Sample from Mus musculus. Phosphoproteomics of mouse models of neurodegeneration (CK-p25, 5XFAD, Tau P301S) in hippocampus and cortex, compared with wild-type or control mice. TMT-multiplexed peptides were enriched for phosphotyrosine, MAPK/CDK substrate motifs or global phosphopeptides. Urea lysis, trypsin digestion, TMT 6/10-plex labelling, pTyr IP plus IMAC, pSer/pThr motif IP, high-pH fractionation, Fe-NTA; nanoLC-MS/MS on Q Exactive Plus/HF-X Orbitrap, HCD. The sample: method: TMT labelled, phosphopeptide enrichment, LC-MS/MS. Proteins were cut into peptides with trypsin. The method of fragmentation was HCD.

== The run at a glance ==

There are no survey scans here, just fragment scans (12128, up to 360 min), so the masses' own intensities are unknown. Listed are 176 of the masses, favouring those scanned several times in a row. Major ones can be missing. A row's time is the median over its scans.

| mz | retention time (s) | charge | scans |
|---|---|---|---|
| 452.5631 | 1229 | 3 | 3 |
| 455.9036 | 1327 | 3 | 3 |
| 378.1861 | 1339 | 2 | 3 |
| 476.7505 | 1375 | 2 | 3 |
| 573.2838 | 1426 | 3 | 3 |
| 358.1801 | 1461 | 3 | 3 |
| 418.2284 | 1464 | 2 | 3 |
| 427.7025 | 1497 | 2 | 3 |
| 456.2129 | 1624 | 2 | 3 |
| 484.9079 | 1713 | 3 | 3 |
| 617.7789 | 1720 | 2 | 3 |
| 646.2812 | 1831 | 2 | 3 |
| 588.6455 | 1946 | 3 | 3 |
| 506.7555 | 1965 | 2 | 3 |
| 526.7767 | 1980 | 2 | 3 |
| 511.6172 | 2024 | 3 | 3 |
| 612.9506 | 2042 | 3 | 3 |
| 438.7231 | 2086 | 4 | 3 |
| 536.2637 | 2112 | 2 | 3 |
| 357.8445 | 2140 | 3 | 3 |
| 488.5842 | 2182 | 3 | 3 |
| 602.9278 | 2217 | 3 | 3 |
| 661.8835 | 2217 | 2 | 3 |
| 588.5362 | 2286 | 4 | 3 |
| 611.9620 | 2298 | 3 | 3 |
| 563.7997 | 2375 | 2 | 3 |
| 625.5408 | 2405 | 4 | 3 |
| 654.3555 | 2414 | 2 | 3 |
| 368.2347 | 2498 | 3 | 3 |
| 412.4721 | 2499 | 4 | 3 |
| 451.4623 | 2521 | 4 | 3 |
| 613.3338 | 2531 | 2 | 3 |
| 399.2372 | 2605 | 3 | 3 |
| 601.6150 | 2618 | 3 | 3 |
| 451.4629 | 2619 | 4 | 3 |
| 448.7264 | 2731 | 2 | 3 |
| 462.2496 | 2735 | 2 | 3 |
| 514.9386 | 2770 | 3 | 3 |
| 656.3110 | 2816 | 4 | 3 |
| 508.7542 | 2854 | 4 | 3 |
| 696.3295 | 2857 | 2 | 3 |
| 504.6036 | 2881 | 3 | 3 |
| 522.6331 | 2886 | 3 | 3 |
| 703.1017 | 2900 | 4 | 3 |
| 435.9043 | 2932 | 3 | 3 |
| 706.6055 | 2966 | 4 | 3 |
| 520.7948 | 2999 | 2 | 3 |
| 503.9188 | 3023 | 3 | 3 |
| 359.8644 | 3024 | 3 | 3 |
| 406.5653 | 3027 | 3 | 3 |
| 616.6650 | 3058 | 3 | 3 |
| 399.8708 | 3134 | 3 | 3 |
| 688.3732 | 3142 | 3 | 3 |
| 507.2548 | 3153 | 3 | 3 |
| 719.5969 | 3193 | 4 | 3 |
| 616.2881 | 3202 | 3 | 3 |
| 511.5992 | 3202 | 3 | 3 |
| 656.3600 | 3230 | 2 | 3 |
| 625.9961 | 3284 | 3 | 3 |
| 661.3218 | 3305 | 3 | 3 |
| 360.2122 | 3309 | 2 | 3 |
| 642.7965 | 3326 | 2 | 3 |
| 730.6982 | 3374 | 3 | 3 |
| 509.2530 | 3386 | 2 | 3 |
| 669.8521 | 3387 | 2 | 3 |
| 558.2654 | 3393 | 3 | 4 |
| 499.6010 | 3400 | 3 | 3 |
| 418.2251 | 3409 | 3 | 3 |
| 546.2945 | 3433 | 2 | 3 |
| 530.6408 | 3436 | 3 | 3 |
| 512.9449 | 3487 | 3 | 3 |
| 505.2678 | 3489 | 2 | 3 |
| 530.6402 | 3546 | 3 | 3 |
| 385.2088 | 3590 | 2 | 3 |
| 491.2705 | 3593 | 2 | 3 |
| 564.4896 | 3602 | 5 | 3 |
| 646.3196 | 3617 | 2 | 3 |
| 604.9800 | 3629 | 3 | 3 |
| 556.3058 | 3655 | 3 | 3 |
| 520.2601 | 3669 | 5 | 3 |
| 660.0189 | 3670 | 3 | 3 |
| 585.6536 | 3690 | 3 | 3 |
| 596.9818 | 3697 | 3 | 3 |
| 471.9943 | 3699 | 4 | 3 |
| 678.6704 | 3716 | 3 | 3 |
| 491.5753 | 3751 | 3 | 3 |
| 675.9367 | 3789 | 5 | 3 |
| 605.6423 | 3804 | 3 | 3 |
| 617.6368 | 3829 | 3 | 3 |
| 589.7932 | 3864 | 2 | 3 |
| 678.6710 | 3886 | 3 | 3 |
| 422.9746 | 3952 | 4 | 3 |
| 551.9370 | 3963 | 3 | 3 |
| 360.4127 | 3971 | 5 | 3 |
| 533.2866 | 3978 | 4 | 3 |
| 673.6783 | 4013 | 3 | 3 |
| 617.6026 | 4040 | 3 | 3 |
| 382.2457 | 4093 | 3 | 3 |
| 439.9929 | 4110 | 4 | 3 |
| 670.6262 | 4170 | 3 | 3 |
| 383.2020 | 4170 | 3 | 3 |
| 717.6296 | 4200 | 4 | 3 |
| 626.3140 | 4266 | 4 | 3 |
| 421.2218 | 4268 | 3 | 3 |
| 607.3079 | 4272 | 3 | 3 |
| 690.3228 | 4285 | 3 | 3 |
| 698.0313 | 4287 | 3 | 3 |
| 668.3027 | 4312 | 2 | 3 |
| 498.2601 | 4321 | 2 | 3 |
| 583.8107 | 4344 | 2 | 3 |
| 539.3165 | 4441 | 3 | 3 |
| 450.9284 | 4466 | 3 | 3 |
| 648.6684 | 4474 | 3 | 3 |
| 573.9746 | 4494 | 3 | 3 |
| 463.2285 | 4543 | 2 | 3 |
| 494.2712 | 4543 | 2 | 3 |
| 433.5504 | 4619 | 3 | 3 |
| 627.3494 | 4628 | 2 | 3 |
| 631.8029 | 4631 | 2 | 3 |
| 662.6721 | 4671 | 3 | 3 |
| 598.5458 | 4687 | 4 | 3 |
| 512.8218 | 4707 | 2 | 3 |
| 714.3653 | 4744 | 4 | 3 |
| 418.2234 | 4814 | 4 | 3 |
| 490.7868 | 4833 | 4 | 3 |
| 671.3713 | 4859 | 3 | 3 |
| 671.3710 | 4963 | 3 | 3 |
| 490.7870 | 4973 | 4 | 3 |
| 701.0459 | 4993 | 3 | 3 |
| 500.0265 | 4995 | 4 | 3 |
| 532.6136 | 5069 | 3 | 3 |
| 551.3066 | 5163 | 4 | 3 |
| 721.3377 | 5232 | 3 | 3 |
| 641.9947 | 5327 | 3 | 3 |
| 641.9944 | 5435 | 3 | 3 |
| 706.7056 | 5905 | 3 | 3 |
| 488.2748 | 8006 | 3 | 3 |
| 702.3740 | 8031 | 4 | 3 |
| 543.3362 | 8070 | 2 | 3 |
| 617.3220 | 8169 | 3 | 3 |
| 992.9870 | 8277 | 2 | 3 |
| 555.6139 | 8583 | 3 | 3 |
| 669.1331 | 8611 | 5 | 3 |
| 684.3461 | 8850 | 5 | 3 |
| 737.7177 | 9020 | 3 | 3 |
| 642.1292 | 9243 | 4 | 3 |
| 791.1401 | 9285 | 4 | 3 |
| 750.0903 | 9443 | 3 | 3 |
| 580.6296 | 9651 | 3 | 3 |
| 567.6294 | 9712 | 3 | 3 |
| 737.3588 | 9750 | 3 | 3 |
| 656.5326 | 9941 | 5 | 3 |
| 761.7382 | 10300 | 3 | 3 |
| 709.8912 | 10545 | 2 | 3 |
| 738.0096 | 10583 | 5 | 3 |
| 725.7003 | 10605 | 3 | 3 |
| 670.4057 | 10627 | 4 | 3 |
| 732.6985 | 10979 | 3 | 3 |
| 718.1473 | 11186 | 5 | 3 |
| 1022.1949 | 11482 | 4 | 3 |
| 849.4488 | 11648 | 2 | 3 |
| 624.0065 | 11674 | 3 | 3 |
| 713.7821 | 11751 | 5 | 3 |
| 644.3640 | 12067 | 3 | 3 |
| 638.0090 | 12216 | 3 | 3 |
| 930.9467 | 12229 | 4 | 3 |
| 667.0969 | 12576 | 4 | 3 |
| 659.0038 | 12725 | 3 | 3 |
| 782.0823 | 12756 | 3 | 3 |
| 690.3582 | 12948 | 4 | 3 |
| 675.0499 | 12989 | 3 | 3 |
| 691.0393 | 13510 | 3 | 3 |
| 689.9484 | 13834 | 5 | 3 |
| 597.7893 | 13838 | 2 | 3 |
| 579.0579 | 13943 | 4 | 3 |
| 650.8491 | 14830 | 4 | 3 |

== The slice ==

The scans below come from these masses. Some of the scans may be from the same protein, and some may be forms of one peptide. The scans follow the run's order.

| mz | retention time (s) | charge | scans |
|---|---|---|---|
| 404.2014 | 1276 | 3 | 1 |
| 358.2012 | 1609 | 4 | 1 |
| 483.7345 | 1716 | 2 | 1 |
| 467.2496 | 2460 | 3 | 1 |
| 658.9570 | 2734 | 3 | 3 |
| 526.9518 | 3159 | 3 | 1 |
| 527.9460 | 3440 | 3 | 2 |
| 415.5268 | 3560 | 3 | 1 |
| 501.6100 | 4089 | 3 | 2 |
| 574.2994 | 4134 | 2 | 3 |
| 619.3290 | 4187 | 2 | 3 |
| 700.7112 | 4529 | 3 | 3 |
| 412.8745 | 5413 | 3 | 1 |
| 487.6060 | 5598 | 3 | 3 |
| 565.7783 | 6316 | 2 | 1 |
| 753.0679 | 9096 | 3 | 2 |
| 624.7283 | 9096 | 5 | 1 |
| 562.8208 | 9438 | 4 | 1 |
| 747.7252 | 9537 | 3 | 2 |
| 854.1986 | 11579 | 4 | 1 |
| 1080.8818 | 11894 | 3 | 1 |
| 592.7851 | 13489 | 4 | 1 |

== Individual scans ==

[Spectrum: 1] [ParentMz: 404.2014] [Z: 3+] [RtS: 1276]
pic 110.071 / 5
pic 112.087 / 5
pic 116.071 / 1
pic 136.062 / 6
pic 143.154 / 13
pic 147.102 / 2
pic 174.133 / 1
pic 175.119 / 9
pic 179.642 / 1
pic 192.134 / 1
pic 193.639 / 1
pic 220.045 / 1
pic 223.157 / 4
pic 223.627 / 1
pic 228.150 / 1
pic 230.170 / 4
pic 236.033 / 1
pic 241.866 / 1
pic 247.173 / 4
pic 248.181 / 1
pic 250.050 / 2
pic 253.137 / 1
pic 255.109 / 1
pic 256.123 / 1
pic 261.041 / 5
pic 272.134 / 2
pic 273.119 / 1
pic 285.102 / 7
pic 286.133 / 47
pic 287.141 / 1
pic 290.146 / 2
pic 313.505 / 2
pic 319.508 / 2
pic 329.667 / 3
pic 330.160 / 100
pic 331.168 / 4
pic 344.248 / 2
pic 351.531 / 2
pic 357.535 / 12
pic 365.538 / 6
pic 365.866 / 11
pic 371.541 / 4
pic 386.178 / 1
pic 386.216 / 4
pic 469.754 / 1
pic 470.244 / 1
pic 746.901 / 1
Top candidate: [TMT6plex]-RS[Phospho]PDRDR
Probability: 90%
Annotation: 112.087 = R-NH3 immonium | 175.119 = y1 | 193.639 = b1^2 | 223.627 = y3^2 | 228.150 = b2-H3PO4^2 | 230.170 = cleaved tag | 272.134 = y2-H2O | 273.119 = y2-NH3 | 290.146 = y2 | 329.667 = y5^2 | 371.541 = precursor-H3PO4^3 | 469.754 = b6-H3PO4^2

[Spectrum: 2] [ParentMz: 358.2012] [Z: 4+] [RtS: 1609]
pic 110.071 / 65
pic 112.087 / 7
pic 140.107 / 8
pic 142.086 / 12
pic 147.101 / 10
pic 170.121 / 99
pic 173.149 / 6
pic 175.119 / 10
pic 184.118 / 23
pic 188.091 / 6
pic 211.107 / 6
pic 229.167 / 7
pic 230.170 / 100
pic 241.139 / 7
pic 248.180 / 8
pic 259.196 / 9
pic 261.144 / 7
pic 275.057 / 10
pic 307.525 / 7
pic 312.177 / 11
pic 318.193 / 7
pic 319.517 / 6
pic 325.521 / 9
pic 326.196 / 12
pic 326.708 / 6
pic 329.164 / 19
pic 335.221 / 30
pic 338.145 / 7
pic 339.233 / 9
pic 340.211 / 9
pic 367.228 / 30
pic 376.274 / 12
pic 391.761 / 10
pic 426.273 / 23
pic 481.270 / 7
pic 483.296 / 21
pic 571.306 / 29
Top candidate: [TMT6plex]-HNS[Phospho]LHRK[TMT6plex]
Probability: 99%
Annotation: 110.071 = H immonium | 112.087 = R-NH3 immonium | 184.118 = b1^2 | 230.170 = cleaved tag | 241.139 = b2^2 | 326.708 = y3-NH3^2 | 335.221 = y3^2 | 339.233 = a1 | 367.228 = b1 | 376.274 = y1 | 391.761 = y4^2 | 426.273 = y5-H3PO4^2 | 481.270 = b2 | 483.296 = y6-H3PO4^2

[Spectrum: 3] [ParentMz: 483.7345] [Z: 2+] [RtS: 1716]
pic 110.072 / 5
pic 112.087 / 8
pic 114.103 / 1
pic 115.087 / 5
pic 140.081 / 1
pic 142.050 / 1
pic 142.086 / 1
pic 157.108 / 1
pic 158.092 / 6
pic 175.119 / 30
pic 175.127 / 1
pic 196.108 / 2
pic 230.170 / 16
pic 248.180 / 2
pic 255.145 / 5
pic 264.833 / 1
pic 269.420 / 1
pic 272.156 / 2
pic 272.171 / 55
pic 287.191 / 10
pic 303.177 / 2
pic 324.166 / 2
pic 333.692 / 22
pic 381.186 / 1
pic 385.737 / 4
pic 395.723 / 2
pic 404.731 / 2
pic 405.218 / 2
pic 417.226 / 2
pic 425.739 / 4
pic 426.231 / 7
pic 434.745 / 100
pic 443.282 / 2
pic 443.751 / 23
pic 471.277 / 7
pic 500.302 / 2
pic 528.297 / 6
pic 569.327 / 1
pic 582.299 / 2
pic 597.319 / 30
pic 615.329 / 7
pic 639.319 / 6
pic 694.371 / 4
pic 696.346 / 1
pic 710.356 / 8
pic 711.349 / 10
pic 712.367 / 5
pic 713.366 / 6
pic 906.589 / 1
Top candidate: [TMT6plex]-GPSGS[Phospho]PR
Probability: 75%
Annotation: 112.087 = R-NH3 immonium | 157.108 = y1-H2O | 158.092 = y1-NH3 | 175.119 = y1 | 230.170 = cleaved tag | 255.145 = y2-NH3 | 272.171 = y2 | 287.191 = b1 | 434.745 = precursor-H3PO4^2 | 443.282 = a3 | 471.277 = b3 | 500.302 = a4 | 528.297 = b4 | 582.299 = y6-H3PO4 | 597.319 = b5-H3PO4 | 694.371 = b6-H3PO4

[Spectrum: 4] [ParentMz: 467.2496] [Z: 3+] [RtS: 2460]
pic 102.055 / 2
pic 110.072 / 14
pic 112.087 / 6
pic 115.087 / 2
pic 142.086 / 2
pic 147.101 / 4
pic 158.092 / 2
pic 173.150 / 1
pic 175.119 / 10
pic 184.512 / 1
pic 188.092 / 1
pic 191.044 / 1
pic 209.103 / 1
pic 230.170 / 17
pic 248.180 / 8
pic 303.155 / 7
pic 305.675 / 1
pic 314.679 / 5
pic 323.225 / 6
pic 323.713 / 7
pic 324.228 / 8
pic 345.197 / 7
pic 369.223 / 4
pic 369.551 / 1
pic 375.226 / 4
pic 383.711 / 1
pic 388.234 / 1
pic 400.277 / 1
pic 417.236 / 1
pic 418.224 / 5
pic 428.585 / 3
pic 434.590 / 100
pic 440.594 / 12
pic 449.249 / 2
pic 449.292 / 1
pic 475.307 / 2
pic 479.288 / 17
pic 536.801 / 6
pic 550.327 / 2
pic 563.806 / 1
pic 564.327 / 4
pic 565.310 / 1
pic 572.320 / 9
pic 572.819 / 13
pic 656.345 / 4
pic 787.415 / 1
Top candidate: [TMT6plex]-DIS[Phospho]ENK[TMT6plex]R
Probability: 95%
Annotation: 102.055 = E immonium | 112.087 = R-NH3 immonium | 158.092 = y1-NH3 | 175.119 = y1 | 230.170 = cleaved tag | 323.713 = y3^2 | 345.197 = b1 | 388.234 = y4^2 | 434.590 = precursor-H3PO4^3 | 479.288 = y6-H3PO4^2 | 564.327 = b6-H3PO4^2 | 656.345 = b4-H3PO4

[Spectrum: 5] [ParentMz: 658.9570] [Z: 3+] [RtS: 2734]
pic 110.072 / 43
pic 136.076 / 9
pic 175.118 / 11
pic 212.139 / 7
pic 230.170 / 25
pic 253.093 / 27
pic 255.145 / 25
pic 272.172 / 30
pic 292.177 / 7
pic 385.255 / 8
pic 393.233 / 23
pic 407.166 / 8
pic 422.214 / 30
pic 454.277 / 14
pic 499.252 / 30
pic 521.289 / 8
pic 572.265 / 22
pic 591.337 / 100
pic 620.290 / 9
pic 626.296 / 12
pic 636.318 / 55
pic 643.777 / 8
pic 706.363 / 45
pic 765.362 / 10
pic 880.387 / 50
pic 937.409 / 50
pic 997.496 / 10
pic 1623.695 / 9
Top candidate: [TMT6plex]-YQDEDGPHDHS[Phospho]LPR
Probability: 99%
Annotation: 110.072 = H immonium | 136.076 = Y immonium | 175.118 = y1 | 230.170 = cleaved tag | 253.093 = int. HD | 255.145 = y2-NH3 | 272.172 = y2 | 385.255 = y3 | 393.233 = b1 | 407.166 = int. DGPH | 422.214 = y7-H3PO4^2 | 454.277 = y4-H3PO4 | 499.252 = y9-H3PO4^2 | 521.289 = b2 | 591.337 = y5-H3PO4 | 626.296 = precursor-H3PO4^3 | 636.318 = b3 | 643.777 = b9^2 | 706.363 = y6-H3PO4 | 765.362 = b4 | 880.387 = b5 | 937.409 = b6 | 997.496 = y9-H3PO4

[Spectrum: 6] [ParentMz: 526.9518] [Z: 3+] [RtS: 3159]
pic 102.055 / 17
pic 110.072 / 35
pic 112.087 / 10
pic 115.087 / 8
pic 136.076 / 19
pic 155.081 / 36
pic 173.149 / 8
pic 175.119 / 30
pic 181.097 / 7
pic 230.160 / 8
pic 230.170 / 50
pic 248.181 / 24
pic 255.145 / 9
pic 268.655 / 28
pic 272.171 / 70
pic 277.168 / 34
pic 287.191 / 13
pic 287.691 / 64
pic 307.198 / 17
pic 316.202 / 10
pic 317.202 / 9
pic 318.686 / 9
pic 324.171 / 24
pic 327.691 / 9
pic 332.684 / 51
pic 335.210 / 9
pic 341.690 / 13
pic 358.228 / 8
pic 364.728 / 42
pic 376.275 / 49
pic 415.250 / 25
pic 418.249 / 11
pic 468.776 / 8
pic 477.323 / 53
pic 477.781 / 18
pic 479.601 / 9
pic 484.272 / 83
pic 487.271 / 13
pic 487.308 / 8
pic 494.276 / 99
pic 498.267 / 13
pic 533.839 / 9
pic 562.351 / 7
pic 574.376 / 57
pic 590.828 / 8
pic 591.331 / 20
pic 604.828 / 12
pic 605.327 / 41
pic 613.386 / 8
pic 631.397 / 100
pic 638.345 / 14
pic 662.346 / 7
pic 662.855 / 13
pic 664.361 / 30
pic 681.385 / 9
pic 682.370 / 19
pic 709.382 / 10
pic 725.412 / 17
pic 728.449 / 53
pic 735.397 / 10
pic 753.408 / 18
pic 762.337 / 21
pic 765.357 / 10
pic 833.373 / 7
Top candidate: [TMT6plex]-GQS[Phospho]PTAPGPTK[TMT6plex]
Probability: 90%
Annotation: 155.081 = int. PG | 230.160 = y2-H2O^2 | 230.170 = cleaved tag | 287.191 = b1 | 287.691 = y3^2 | 307.198 = y4-H2O^2 | 316.202 = y4^2 | 364.728 = y5^2 | 376.275 = y1 | 415.250 = b2 | 477.323 = y2 | 484.272 = b3-H3PO4 | 574.376 = y3 | 613.386 = y4-H2O | 631.397 = y4 | 682.370 = b5-H3PO4 | 728.449 = y5 | 753.408 = b6-H3PO4 | 762.337 = b5-H2O | 833.373 = b6-H2O

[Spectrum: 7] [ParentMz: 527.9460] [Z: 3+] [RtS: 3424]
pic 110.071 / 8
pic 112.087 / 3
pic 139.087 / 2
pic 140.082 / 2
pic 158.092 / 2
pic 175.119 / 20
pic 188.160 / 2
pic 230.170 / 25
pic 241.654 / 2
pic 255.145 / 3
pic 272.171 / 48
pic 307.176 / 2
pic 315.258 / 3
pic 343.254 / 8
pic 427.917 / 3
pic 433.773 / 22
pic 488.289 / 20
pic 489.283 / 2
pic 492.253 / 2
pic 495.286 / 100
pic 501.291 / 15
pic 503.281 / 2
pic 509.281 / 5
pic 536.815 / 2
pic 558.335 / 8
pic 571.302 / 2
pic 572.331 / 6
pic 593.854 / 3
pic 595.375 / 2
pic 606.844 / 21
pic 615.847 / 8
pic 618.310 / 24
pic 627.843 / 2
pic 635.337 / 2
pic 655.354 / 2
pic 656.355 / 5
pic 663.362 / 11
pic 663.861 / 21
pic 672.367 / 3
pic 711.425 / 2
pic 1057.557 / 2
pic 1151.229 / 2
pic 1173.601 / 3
Top candidate: [TMT6plex]-LC[Carbamidomethyl]DK[TMT6plex]PAS[Phospho]PR
Probability: 99%
Annotation: 112.087 = R-NH3 immonium | 158.092 = y1-NH3 | 175.119 = y1 | 230.170 = cleaved tag | 255.145 = y2-NH3 | 272.171 = y2 | 315.258 = a1 | 343.254 = b1 | 433.773 = y6-H3PO4^2 | 488.289 = b4^2 | 495.286 = precursor-H3PO4^3 | 503.281 = b2 | 509.281 = y5-H3PO4 | 536.815 = b5^2 | 571.302 = y8-H3PO4^2 | 572.331 = b6^2 | 606.844 = b7-H3PO4^2 | 618.310 = b3

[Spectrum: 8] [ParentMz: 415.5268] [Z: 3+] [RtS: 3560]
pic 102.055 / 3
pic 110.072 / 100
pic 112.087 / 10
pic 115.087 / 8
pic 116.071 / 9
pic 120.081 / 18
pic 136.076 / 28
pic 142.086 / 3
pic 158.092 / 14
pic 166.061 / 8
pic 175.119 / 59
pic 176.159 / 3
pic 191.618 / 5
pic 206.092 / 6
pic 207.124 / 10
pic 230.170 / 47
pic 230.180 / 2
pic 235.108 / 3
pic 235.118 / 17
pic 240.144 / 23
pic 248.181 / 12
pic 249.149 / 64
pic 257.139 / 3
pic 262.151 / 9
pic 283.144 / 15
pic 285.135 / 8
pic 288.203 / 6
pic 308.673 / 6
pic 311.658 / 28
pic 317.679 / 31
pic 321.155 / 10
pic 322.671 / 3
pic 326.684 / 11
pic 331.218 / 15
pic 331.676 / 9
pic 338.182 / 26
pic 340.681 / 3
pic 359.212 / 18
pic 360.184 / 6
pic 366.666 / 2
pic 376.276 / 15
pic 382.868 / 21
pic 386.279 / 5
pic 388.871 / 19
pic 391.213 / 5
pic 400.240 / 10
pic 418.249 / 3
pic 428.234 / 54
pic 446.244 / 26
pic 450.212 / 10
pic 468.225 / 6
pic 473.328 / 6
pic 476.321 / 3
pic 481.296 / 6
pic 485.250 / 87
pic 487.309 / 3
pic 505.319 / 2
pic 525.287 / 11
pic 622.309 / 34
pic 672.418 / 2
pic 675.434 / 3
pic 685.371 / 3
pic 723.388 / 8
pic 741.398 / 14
Top candidate: [TMT6plex]-ES[Phospho]PHFYR
Probability: 99%
Annotation: 102.055 = E immonium | 110.072 = H immonium | 112.087 = R-NH3 immonium | 120.081 = F immonium | 136.076 = Y immonium | 158.092 = y1-NH3 | 175.119 = y1 | 207.124 = int. PH-CO | 230.170 = cleaved tag | 235.118 = int. PH | 257.139 = int. HF-CO | 285.135 = int. HF | 311.658 = y4^2 | 321.155 = y2-NH3 | 331.218 = a1 | 331.676 = b4-H3PO4^2 | 338.182 = y2 | 359.212 = b1 | 360.184 = y5^2 | 382.868 = precursor-H3PO4^3 | 428.234 = b2-H3PO4 | 468.225 = y3-NH3 | 485.250 = y3 | 525.287 = b3-H3PO4 | 622.309 = y4

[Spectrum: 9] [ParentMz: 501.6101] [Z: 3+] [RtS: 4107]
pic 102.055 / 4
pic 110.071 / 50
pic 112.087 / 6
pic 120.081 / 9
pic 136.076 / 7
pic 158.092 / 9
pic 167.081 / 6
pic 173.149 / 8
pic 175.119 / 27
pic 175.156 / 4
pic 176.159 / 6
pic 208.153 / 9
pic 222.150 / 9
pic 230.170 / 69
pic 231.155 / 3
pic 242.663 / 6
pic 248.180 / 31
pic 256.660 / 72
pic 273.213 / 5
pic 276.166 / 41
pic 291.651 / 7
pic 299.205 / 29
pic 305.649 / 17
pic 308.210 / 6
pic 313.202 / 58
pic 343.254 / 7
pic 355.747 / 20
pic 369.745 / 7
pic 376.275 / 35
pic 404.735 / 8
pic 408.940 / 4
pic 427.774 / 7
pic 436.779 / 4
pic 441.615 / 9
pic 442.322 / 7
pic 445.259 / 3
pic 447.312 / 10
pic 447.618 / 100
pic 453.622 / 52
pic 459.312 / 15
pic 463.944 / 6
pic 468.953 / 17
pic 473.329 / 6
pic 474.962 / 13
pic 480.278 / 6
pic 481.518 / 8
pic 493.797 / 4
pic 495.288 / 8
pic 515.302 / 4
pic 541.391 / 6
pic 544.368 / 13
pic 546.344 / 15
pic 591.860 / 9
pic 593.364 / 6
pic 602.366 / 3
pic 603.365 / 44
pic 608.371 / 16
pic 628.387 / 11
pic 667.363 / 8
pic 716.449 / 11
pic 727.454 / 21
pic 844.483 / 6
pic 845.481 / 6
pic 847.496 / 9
Top candidate: [TMT6plex]-RGS[Phospho]LLGSM[Oxidation]K[TMT6plex]
Probability: 99%
Annotation: 112.087 = R-NH3 immonium | 222.150 = b2^2 | 230.170 = cleaved tag | 256.660 = b3-H3PO4^2 | 305.649 = b3^2 | 313.202 = b4-H3PO4^2 | 369.745 = b5-H3PO4^2 | 376.275 = y1 | 459.312 = y2-CH4SO | 468.953 = precursor-H3PO4^3 | 480.278 = precursor-CH4SO^3 | 546.344 = y3-CH4SO | 603.365 = y4-CH4SO | 667.363 = y4 | 716.449 = y5-CH4SO

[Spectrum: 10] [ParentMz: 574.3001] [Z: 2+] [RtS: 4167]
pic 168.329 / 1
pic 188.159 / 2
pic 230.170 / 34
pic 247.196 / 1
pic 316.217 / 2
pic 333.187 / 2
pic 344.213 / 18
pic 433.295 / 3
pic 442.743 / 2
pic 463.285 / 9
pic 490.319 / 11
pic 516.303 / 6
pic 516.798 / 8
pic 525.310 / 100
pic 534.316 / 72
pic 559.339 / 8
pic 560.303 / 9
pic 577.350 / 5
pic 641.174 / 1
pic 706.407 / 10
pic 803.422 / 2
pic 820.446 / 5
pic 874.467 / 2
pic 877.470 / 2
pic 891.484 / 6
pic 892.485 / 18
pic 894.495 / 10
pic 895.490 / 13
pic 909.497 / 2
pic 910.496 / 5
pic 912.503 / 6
Top candidate: [TMT6plex]-NNVEEASR
Probability: 35%
Annotation: 230.170 = cleaved tag | 316.217 = a1 | 333.187 = y3 | 344.213 = b1

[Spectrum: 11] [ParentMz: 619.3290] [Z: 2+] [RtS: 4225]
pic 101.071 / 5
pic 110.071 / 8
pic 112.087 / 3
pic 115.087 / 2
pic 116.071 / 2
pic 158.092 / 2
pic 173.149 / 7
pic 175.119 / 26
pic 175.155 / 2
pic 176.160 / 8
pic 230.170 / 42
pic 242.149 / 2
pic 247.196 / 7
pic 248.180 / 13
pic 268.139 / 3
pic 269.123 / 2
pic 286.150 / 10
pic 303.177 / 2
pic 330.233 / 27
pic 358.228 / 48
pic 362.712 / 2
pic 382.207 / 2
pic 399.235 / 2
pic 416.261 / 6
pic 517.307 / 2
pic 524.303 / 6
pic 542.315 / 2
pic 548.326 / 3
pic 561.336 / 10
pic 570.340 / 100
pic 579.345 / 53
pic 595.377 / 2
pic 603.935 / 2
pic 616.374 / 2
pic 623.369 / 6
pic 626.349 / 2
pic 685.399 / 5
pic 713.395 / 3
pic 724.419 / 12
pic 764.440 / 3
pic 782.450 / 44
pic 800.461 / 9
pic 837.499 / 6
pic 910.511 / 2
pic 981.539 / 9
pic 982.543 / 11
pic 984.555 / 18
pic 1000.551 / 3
Top candidate: [TMT6plex]-QPS[Phospho]VTLQR
Probability: 98%
Annotation: 101.071 = Q immonium | 112.087 = R-NH3 immonium | 158.092 = y1-NH3 | 175.119 = y1 | 230.170 = cleaved tag | 242.149 = int. LQ | 286.150 = y2-NH3 | 303.177 = y2 | 330.233 = a1 | 358.228 = b1 | 399.235 = y3-NH3 | 416.261 = y3 | 517.307 = y4 | 524.303 = b3-H3PO4 | 570.340 = precursor-H3PO4^2 | 616.374 = y5 | 623.369 = b4-H3PO4 | 685.399 = y6-H3PO4 | 724.419 = b5-H3PO4 | 782.450 = y7-H3PO4 | 837.499 = b6-H3PO4

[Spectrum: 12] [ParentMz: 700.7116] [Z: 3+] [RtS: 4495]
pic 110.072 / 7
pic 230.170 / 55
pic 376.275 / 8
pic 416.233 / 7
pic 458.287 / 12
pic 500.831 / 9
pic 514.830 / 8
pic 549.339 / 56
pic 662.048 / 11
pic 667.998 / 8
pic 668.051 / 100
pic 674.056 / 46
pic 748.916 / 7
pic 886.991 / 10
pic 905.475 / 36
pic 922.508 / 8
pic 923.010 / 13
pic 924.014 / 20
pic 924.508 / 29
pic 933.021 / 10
Top candidate: [TMT6plex]-GEAAK[TMT6plex]LS[Phospho]PSSEEK[TMT6plex]
Probability: 90%
Annotation: 230.170 = cleaved tag | 376.275 = y1 | 416.233 = b2 | 458.287 = b5^2 | 514.830 = b6^2 | 549.339 = b7-H3PO4^2 | 668.051 = precursor-H3PO4^3 | 905.475 = y6

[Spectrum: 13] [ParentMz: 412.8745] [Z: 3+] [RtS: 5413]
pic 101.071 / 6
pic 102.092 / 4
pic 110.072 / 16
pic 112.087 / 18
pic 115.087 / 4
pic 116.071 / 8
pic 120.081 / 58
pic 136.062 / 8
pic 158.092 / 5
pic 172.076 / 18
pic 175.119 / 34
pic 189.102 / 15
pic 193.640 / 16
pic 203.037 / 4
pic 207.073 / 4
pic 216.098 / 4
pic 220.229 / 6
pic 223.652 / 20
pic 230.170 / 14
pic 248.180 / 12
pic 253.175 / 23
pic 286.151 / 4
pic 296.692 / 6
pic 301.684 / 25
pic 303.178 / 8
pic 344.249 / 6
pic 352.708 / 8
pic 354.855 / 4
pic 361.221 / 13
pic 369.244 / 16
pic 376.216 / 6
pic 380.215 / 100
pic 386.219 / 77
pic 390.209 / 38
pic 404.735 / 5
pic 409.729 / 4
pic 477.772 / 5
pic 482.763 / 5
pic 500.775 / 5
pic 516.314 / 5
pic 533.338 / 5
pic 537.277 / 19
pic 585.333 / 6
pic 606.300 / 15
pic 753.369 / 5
Top candidate: [TMT6plex]-RFS[Phospho]FSQR
Probability: 99%
Annotation: 101.071 = Q immonium | 112.087 = R-NH3 immonium | 120.081 = F immonium | 158.092 = y1-NH3 | 175.119 = y1 | 193.640 = b1^2 | 216.098 = int. SQ | 230.170 = cleaved tag | 286.151 = y2-NH3 | 301.684 = b3-H3PO4^2 | 303.178 = y2 | 380.215 = precursor-H3PO4^3 | 390.209 = y3 | 482.763 = b6-H3PO4^2 | 516.314 = b2-NH3 | 533.338 = b2 | 537.277 = y4 | 606.300 = y5-H3PO4 | 753.369 = y6-H3PO4

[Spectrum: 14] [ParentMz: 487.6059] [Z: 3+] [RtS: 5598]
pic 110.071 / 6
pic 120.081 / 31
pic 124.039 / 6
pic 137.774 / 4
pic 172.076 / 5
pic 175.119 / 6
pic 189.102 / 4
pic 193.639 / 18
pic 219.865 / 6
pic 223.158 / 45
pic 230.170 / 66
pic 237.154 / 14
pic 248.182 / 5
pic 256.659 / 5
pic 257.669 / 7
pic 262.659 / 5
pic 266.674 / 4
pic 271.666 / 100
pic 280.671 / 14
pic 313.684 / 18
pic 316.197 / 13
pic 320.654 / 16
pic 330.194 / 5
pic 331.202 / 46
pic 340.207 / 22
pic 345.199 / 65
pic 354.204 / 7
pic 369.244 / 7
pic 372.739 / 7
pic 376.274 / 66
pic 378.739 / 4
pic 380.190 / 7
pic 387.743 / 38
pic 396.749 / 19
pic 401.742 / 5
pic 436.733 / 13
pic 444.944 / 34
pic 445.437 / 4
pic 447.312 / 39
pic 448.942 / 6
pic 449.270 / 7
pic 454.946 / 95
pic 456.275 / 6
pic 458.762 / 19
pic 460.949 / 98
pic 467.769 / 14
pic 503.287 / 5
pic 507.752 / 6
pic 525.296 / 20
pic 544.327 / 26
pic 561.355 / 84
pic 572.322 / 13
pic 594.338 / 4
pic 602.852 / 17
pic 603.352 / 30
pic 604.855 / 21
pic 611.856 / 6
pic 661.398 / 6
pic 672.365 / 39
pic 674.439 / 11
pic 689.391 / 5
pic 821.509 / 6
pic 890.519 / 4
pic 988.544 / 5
Top candidate: [TMT6plex]-RSS[Phospho]FLNAK[TMT6plex]
Probability: 98%
Annotation: 120.081 = F immonium | 193.639 = b1^2 | 230.170 = cleaved tag | 237.154 = b2^2 | 271.666 = b3-H3PO4^2 | 320.654 = b3^2 | 345.199 = b4-H3PO4^2 | 376.274 = y1 | 401.742 = b5-H3PO4^2 | 447.312 = y2 | 454.946 = precursor-H3PO4^3 | 456.275 = b2-NH3 | 458.762 = b6-H3PO4^2 | 507.752 = b6^2 | 544.327 = y3-NH3 | 561.355 = y3 | 674.439 = y4 | 689.391 = b4-H3PO4 | 821.509 = y5

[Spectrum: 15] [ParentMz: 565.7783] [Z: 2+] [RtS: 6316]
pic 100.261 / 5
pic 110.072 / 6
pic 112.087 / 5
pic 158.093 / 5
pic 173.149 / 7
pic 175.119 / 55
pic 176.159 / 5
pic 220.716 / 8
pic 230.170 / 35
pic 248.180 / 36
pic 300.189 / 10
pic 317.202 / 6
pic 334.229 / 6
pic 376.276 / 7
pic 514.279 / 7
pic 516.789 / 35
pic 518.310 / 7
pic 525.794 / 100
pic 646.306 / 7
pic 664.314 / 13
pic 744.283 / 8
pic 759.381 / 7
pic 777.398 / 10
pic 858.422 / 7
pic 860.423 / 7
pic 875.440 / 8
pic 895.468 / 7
Top candidate: [TMT6plex]-SS[Phospho]EMLVR
Probability: 90%
Alternative assignments: [TMT6plex]-S[Phospho]SEMLVR, 10%
Annotation (top candidate): 112.087 = R-NH3 immonium | 158.093 = y1-NH3 | 175.119 = y1 | 230.170 = cleaved tag | 317.202 = b1 | 516.789 = precursor-H3PO4^2 | 518.310 = y4 | 646.306 = b4-H3PO4 | 744.283 = b4 | 759.381 = b5-H3PO4

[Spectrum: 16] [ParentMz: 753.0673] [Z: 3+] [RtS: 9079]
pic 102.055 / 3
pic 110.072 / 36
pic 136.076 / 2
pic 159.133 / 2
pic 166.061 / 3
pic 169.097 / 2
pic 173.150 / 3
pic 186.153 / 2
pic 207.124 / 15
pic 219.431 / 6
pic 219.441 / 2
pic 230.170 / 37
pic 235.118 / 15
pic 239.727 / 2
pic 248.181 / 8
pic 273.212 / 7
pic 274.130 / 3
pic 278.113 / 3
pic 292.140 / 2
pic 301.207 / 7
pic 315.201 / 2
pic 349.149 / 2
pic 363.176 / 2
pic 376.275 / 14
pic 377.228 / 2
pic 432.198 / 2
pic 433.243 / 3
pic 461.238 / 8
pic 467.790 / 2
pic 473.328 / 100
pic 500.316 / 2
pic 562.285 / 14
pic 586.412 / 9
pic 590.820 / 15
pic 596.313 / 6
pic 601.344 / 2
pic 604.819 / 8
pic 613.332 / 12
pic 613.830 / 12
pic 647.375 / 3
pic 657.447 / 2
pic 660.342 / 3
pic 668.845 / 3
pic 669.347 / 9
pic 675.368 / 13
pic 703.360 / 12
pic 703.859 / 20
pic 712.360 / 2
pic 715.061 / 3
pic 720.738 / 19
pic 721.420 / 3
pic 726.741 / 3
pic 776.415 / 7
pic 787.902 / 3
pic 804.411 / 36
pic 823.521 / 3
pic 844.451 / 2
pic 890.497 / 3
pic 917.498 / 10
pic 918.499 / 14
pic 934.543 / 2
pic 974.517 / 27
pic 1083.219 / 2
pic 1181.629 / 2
Top candidate: [TMT6plex]-AC[Carbamidomethyl]TLELGPHQS[Phospho]PALPK[TMT6plex]
Probability: 99%
Annotation: 102.055 = E immonium | 110.072 = H immonium | 169.097 = int. PA | 207.124 = int. PH-CO | 230.170 = cleaved tag | 235.118 = int. PH | 273.212 = a1 | 292.140 = int. GPH | 301.207 = b1 | 363.176 = int. PHQ | 376.275 = y1 | 433.243 = a2 | 461.238 = b2 | 473.328 = y2 | 562.285 = b3 | 586.412 = y3 | 604.819 = b9^2 | 647.375 = a4 | 657.447 = y4 | 668.845 = b10^2 | 675.368 = b4 | 703.360 = b11-H3PO4^2 | 776.415 = a5 | 804.411 = b5 | 823.521 = y6-H3PO4 | 917.498 = b6 | 974.517 = b7

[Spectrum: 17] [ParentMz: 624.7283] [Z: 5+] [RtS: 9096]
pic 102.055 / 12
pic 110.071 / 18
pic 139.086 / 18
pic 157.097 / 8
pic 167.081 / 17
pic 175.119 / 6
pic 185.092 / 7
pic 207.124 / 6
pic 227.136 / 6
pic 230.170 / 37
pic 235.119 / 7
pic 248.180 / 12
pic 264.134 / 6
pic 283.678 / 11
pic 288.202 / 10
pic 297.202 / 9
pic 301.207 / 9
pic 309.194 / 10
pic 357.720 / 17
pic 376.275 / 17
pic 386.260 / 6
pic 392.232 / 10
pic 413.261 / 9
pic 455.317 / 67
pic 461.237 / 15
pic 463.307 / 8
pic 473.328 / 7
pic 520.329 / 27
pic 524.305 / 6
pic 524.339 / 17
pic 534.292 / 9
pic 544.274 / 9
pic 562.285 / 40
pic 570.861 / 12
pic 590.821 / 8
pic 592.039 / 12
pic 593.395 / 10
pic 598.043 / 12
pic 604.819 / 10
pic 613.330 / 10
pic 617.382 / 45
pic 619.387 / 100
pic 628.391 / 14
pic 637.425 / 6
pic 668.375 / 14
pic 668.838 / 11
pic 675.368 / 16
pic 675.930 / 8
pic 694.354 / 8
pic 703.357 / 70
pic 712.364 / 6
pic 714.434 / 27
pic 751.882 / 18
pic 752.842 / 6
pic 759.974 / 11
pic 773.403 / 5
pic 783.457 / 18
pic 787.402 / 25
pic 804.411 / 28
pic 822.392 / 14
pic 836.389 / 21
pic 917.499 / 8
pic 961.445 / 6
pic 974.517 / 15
Against scan 16, this peptide measures about 862.43 Da heavier. Shared peaks include that scan's b2, b3, b4, b5, b6, b7, b9^2 and y1.
Top candidate: [TMT6plex]-AC[Carbamidomethyl]TLELGPHQS[Phospho]PALPK[TMT6plex]S[Phospho]PPGSK[TMT6plex]
Probability: 99%
Annotation: 102.055 = E immonium | 110.071 = H immonium | 207.124 = int. PH-CO | 230.170 = cleaved tag | 235.119 = int. PH | 301.207 = b1 | 309.194 = y4^2 | 357.720 = y5^2 | 376.275 = y1 | 392.232 = y6-H3PO4^2 | 455.317 = int. PK[TMT6plex] | 461.237 = b2 | 463.307 = y2 | 520.329 = y3 | 534.292 = a3 | 544.274 = b3-H2O | 562.285 = b3 | 570.861 = y7-H3PO4^2 | 604.819 = b9^2 | 617.382 = y4 | 619.387 = y8-H3PO4^2 | 668.375 = y8^2 | 675.368 = b4 | 675.930 = y9-H3PO4^2 | 703.357 = b11-H3PO4^2 | 714.434 = y5 | 751.882 = b12-H3PO4^2 | 759.974 = y11-H3PO4^2 | 783.457 = y6-H3PO4 | 787.402 = b13-H3PO4^2 | 804.411 = b5 | 836.389 = b13^2 | 917.499 = b6 | 974.517 = b7

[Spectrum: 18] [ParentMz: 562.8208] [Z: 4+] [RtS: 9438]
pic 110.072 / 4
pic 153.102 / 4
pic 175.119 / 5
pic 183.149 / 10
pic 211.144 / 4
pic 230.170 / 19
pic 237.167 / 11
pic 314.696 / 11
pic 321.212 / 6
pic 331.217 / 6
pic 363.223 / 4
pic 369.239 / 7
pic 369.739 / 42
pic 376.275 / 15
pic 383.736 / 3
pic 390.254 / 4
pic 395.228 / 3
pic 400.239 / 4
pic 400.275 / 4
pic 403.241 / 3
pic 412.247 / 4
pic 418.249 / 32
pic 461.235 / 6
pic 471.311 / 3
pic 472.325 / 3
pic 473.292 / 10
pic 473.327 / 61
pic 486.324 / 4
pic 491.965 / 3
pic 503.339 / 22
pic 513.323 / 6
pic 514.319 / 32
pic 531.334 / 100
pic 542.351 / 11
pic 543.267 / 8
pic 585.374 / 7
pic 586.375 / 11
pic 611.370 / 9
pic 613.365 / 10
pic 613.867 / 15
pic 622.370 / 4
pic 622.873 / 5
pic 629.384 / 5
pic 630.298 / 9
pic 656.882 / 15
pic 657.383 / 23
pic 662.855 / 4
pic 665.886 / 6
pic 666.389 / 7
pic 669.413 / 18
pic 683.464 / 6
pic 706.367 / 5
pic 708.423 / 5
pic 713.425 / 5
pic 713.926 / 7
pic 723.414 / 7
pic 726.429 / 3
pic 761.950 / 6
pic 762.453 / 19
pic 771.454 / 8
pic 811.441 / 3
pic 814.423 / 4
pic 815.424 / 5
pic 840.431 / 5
Top candidate: [TMT6plex]-TSLPPIS[Phospho]PGRYSPIPK[TMT6plex]
Probability: 50%
Alternative assignments: [TMT6plex]-TSLPPISPGRYS[Phospho]PIPK[TMT6plex], 45%
Annotation (top candidate): 183.149 = int. LP-CO | 211.144 = int. LP | 230.170 = cleaved tag | 237.167 = y2^2 | 331.217 = b1 | 376.275 = y1 | 390.254 = a2 | 395.228 = int. SLPP | 400.239 = b2-H2O | 418.249 = b2 | 473.327 = y2 | 503.339 = a3 | 513.323 = b3-H2O | 531.334 = b3 | 613.365 = y9-H2O^2 | 613.867 = y9-H2O^2 iso1 | 622.370 = y9^2 | 622.873 = y9^2 iso1 | 656.882 = y10-H3PO4^2 | 657.383 = y10-H3PO4^2 iso1 | 683.464 = y4 | 713.425 = y11-H3PO4^2 | 713.926 = y11-H3PO4^2 iso1 | 761.950 = y12-H3PO4^2

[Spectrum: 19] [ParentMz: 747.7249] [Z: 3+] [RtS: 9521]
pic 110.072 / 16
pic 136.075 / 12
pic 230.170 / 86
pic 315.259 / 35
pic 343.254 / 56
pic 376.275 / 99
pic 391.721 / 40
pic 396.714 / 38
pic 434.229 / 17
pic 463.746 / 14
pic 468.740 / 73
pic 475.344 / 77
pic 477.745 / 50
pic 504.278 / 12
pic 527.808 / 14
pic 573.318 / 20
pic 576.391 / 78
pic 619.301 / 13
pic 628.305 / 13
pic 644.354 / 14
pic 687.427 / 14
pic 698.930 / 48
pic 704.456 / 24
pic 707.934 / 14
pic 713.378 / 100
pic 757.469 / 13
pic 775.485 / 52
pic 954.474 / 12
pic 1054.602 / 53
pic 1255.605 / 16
Top candidate: [TMT6plex]-GQGTAS[Phospho]PGSVSDLAQTVK[TMT6plex]
Probability: 99%
Annotation: 230.170 = cleaved tag | 376.275 = y1 | 475.344 = y2 | 573.318 = b4 | 576.391 = y3 | 644.354 = b5 | 687.427 = y4-NH3 | 713.378 = b6-H3PO4 | 757.469 = y5-H2O | 775.485 = y5 | 954.474 = b9-H3PO4 | 1255.605 = b12-H3PO4

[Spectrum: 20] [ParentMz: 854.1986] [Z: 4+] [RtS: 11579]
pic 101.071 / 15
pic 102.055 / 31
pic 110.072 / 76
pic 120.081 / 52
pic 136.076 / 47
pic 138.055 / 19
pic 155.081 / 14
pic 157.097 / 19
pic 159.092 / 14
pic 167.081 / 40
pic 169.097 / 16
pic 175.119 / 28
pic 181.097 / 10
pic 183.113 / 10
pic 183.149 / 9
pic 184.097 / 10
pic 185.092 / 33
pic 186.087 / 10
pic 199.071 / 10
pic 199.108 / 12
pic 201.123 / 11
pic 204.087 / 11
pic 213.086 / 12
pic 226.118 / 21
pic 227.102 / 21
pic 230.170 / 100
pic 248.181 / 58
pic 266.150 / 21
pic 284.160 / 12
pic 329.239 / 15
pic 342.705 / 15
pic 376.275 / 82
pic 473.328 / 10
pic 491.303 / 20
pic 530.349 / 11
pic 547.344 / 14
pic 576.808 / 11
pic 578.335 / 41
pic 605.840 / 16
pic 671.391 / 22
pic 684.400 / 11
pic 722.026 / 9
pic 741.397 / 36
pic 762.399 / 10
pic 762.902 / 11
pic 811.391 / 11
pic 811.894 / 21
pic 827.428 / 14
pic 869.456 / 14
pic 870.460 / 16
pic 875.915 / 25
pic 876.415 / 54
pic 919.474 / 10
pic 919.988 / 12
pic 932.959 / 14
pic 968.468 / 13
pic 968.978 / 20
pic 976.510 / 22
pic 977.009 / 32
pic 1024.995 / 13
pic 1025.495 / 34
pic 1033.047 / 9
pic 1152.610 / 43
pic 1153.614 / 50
Top candidate: [TMT6plex]-VQVDGSIGRS[Phospho]PTDEIAN[Deamidated]LVPSVQYSDK[TMT6plex]
Probability: 40%
Alternative assignments: [TMT6plex]-VQVDGS[Phospho]IGRSPTDEIANLVPSVQYSDK[TMT6plex] with an M+1 precursor, 30%; [TMT6plex]-VQVDGSIGRS[Phospho]PTDEIANLVPSVQYSDK[TMT6plex] with an M+1 precursor, 20%
Annotation (top candidate): 101.071 = Q immonium | 102.055 = E immonium | 136.076 = Y immonium | 230.170 = cleaved tag | 266.150 = int. VPS-H2O | 284.160 = int. VPS | 329.239 = b1 | 376.275 = y1 | 491.303 = y2 | 576.808 = y8^2 | 578.335 = y3 | 605.840 = b10-H3PO4^2 | 671.391 = b4 | 741.397 = y4 | 762.399 = b13-H3PO4^2 | 762.902 = b13-H3PO4^2 iso1 | 811.391 = b13^2 | 811.894 = b13^2 iso1 | 869.456 = y5 | 875.915 = b14^2 | 1025.495 = b17^2 | 1033.047 = b18-H3PO4^2 | 1152.610 = y8 | 1153.614 = y8 iso1

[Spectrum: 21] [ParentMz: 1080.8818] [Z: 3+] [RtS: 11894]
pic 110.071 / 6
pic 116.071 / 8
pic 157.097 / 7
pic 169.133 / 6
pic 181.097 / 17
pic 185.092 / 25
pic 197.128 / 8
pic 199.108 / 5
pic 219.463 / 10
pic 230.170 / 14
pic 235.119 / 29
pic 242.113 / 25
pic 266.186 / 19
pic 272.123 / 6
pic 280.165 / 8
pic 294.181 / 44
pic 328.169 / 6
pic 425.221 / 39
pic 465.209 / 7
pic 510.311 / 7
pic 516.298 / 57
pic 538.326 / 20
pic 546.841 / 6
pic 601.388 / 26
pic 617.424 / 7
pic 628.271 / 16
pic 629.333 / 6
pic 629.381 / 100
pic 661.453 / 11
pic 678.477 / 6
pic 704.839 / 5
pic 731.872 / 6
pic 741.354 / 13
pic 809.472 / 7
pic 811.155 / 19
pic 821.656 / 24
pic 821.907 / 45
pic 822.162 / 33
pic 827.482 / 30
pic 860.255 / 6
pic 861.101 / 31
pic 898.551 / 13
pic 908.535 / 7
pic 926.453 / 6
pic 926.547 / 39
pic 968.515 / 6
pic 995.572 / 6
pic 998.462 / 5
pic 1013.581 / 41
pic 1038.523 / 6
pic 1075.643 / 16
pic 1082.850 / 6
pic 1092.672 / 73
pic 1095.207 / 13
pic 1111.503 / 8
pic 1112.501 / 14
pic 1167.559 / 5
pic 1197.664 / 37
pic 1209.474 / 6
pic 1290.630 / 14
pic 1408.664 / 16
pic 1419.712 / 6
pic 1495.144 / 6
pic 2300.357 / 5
Top candidate: [TMT6plex]-GTQLPTVSPSPPVMIPTVPHTEYIEGS[Phospho]P
Probability: 80%
Alternative assignments: [TMT6plex]-GTQLPTVSPSPPVMIPTVPHT[Phospho]EYIEGSP, 10%
Annotation (top candidate): 110.071 = H immonium | 116.071 = y1 | 185.092 = y2-H3PO4 | 230.170 = cleaved tag | 242.113 = y3-H3PO4 | 272.123 = int. SPS | 294.181 = int. PPV | 328.169 = int. PVM | 425.221 = int. PPVM | 465.209 = int. PHTE | 516.298 = b3 | 601.388 = a4 | 628.271 = int. PHTEY | 629.381 = b4 | 704.839 = y13-H3PO4^2 | 741.354 = int. PHTEYI | 809.472 = b6-H2O | 827.482 = b6 | 898.551 = a7 | 908.535 = b7-H2O | 926.547 = b7 | 995.572 = b8-H2O | 1013.581 = b8 | 1111.503 = y10-H3PO4 | 1197.664 = b10 | 1209.474 = y10 | 1408.664 = y13-H3PO4

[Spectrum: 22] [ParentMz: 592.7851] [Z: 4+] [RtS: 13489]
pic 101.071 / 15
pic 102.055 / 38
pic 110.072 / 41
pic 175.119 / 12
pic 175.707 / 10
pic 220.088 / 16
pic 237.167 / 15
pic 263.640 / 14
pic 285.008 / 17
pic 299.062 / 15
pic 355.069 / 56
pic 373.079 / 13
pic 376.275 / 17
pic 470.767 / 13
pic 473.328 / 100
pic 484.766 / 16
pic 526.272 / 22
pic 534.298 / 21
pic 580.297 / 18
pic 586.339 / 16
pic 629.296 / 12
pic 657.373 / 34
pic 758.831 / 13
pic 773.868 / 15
Top candidate: none found

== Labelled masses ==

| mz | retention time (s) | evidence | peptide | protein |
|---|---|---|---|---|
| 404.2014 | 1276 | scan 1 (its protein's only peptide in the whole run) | [TMT6plex]-RS[Phospho]PDRDR | Scaf4 (rests on one peptide) |
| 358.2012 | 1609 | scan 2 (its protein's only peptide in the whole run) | [TMT6plex]-HNS[Phospho]LHRK[TMT6plex] | Wipf2 (rests on one peptide) |
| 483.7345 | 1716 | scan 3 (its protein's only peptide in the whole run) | [TMT6plex]-GPSGS[Phospho]PR (uncertain) | Dync1li2, if the peptide is right (rests on one peptide) |
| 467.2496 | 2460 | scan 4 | [TMT6plex]-DIS[Phospho]ENK[TMT6plex]R | Hspa8 |
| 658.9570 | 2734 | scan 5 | [TMT6plex]-YQDEDGPHDHS[Phospho]LPR | Dlg2 |
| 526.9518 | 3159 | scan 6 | [TMT6plex]-GQS[Phospho]PTAPGPTK[TMT6plex] | Map6 |
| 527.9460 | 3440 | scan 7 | [TMT6plex]-LC[Carbamidomethyl]DK[TMT6plex]PAS[Phospho]PR | Dlg2 |
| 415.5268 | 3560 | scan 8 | [TMT6plex]-ES[Phospho]PHFYR | Jph1 |
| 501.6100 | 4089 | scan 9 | [TMT6plex]-RGS[Phospho]LLGSM[Oxidation]K[TMT6plex] | Jph1 |
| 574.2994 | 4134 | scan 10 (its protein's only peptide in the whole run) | [TMT6plex]-NNVEEASR (only a guess) | Spg11, if the peptide is right (rests on one peptide) |
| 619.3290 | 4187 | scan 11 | [TMT6plex]-QPS[Phospho]VTLQR | Dlg2 |
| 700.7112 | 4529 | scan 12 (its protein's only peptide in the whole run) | [TMT6plex]-GEAAK[TMT6plex]LS[Phospho]PSSEEK[TMT6plex] | Dnajb2 (rests on one peptide) |
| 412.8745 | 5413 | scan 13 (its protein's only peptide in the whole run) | [TMT6plex]-RFS[Phospho]FSQR | Myo18a (rests on one peptide) |
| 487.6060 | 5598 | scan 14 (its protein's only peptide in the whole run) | [TMT6plex]-RSS[Phospho]FLNAK[TMT6plex] | Rapgef2 (rests on one peptide) |
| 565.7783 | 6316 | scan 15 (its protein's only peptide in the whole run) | [TMT6plex]-SS[Phospho]EMLVR (site uncertain) | Klc2 (rests on one peptide) |
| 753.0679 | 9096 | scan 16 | [TMT6plex]-AC[Carbamidomethyl]TLELGPHQS[Phospho]PALPK[TMT6plex] | Farp1 |
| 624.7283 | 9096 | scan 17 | [TMT6plex]-AC[Carbamidomethyl]TLELGPHQS[Phospho]PALPK[TMT6plex]S[Phospho]PPGSK[TMT6plex] | Farp1 |
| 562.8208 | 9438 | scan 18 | [TMT6plex]-TSLPPIS[Phospho]PGRYSPIPK[TMT6plex] (site uncertain) | Dlg2 |
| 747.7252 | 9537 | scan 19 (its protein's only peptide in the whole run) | [TMT6plex]-GQGTAS[Phospho]PGSVSDLAQTVK[TMT6plex] | Adcy9 (rests on one peptide) |
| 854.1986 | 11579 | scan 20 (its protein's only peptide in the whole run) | [TMT6plex]-VQVDGSIGRS[Phospho]PTDEIAN[Deamidated]LVPSVQYSDK[TMT6plex] (modification uncertain) | Adcy9 (rests on one peptide) |
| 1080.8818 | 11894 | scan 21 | [TMT6plex]-GTQLPTVSPSPPVMIPTVPHTEYIEGS[Phospho]P (site uncertain) | Map6 |
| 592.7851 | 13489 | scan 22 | unknown | - |

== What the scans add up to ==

- Scans 5, 7, 11 and 18: 4 peptides of Disks large homolog 2 (Dlg2, Q91XM9). These scans cover residues 18-31, 317-332, 354-362 and 404-411 of its 852 residues.
- Scans 6 and 21: 2 peptides of Microtubule-associated protein 6 (Map6, Q7TSJ2). These scans cover residues 630-640 and 879-906 of its 906 residues.
- Scans 8 and 9: 2 peptides of Junctophilin-1 (Jph1, Q9ET80). These scans cover residues 214-222 and 451-457 of its 660 residues.
- Scans 16 and 17: 2 peptides of FERM, ARHGEF and pleckstrin domain-containing protein 1 (Farp1, F8VPU2). These scans cover residues 417-438 of its 1048 residues.
- Scans 19 and 20: 2 peptides of Adenylate cyclase type 9 (Adcy9, P51830). These scans cover residues 605-622 and 1264-1290 of its 1353 residues.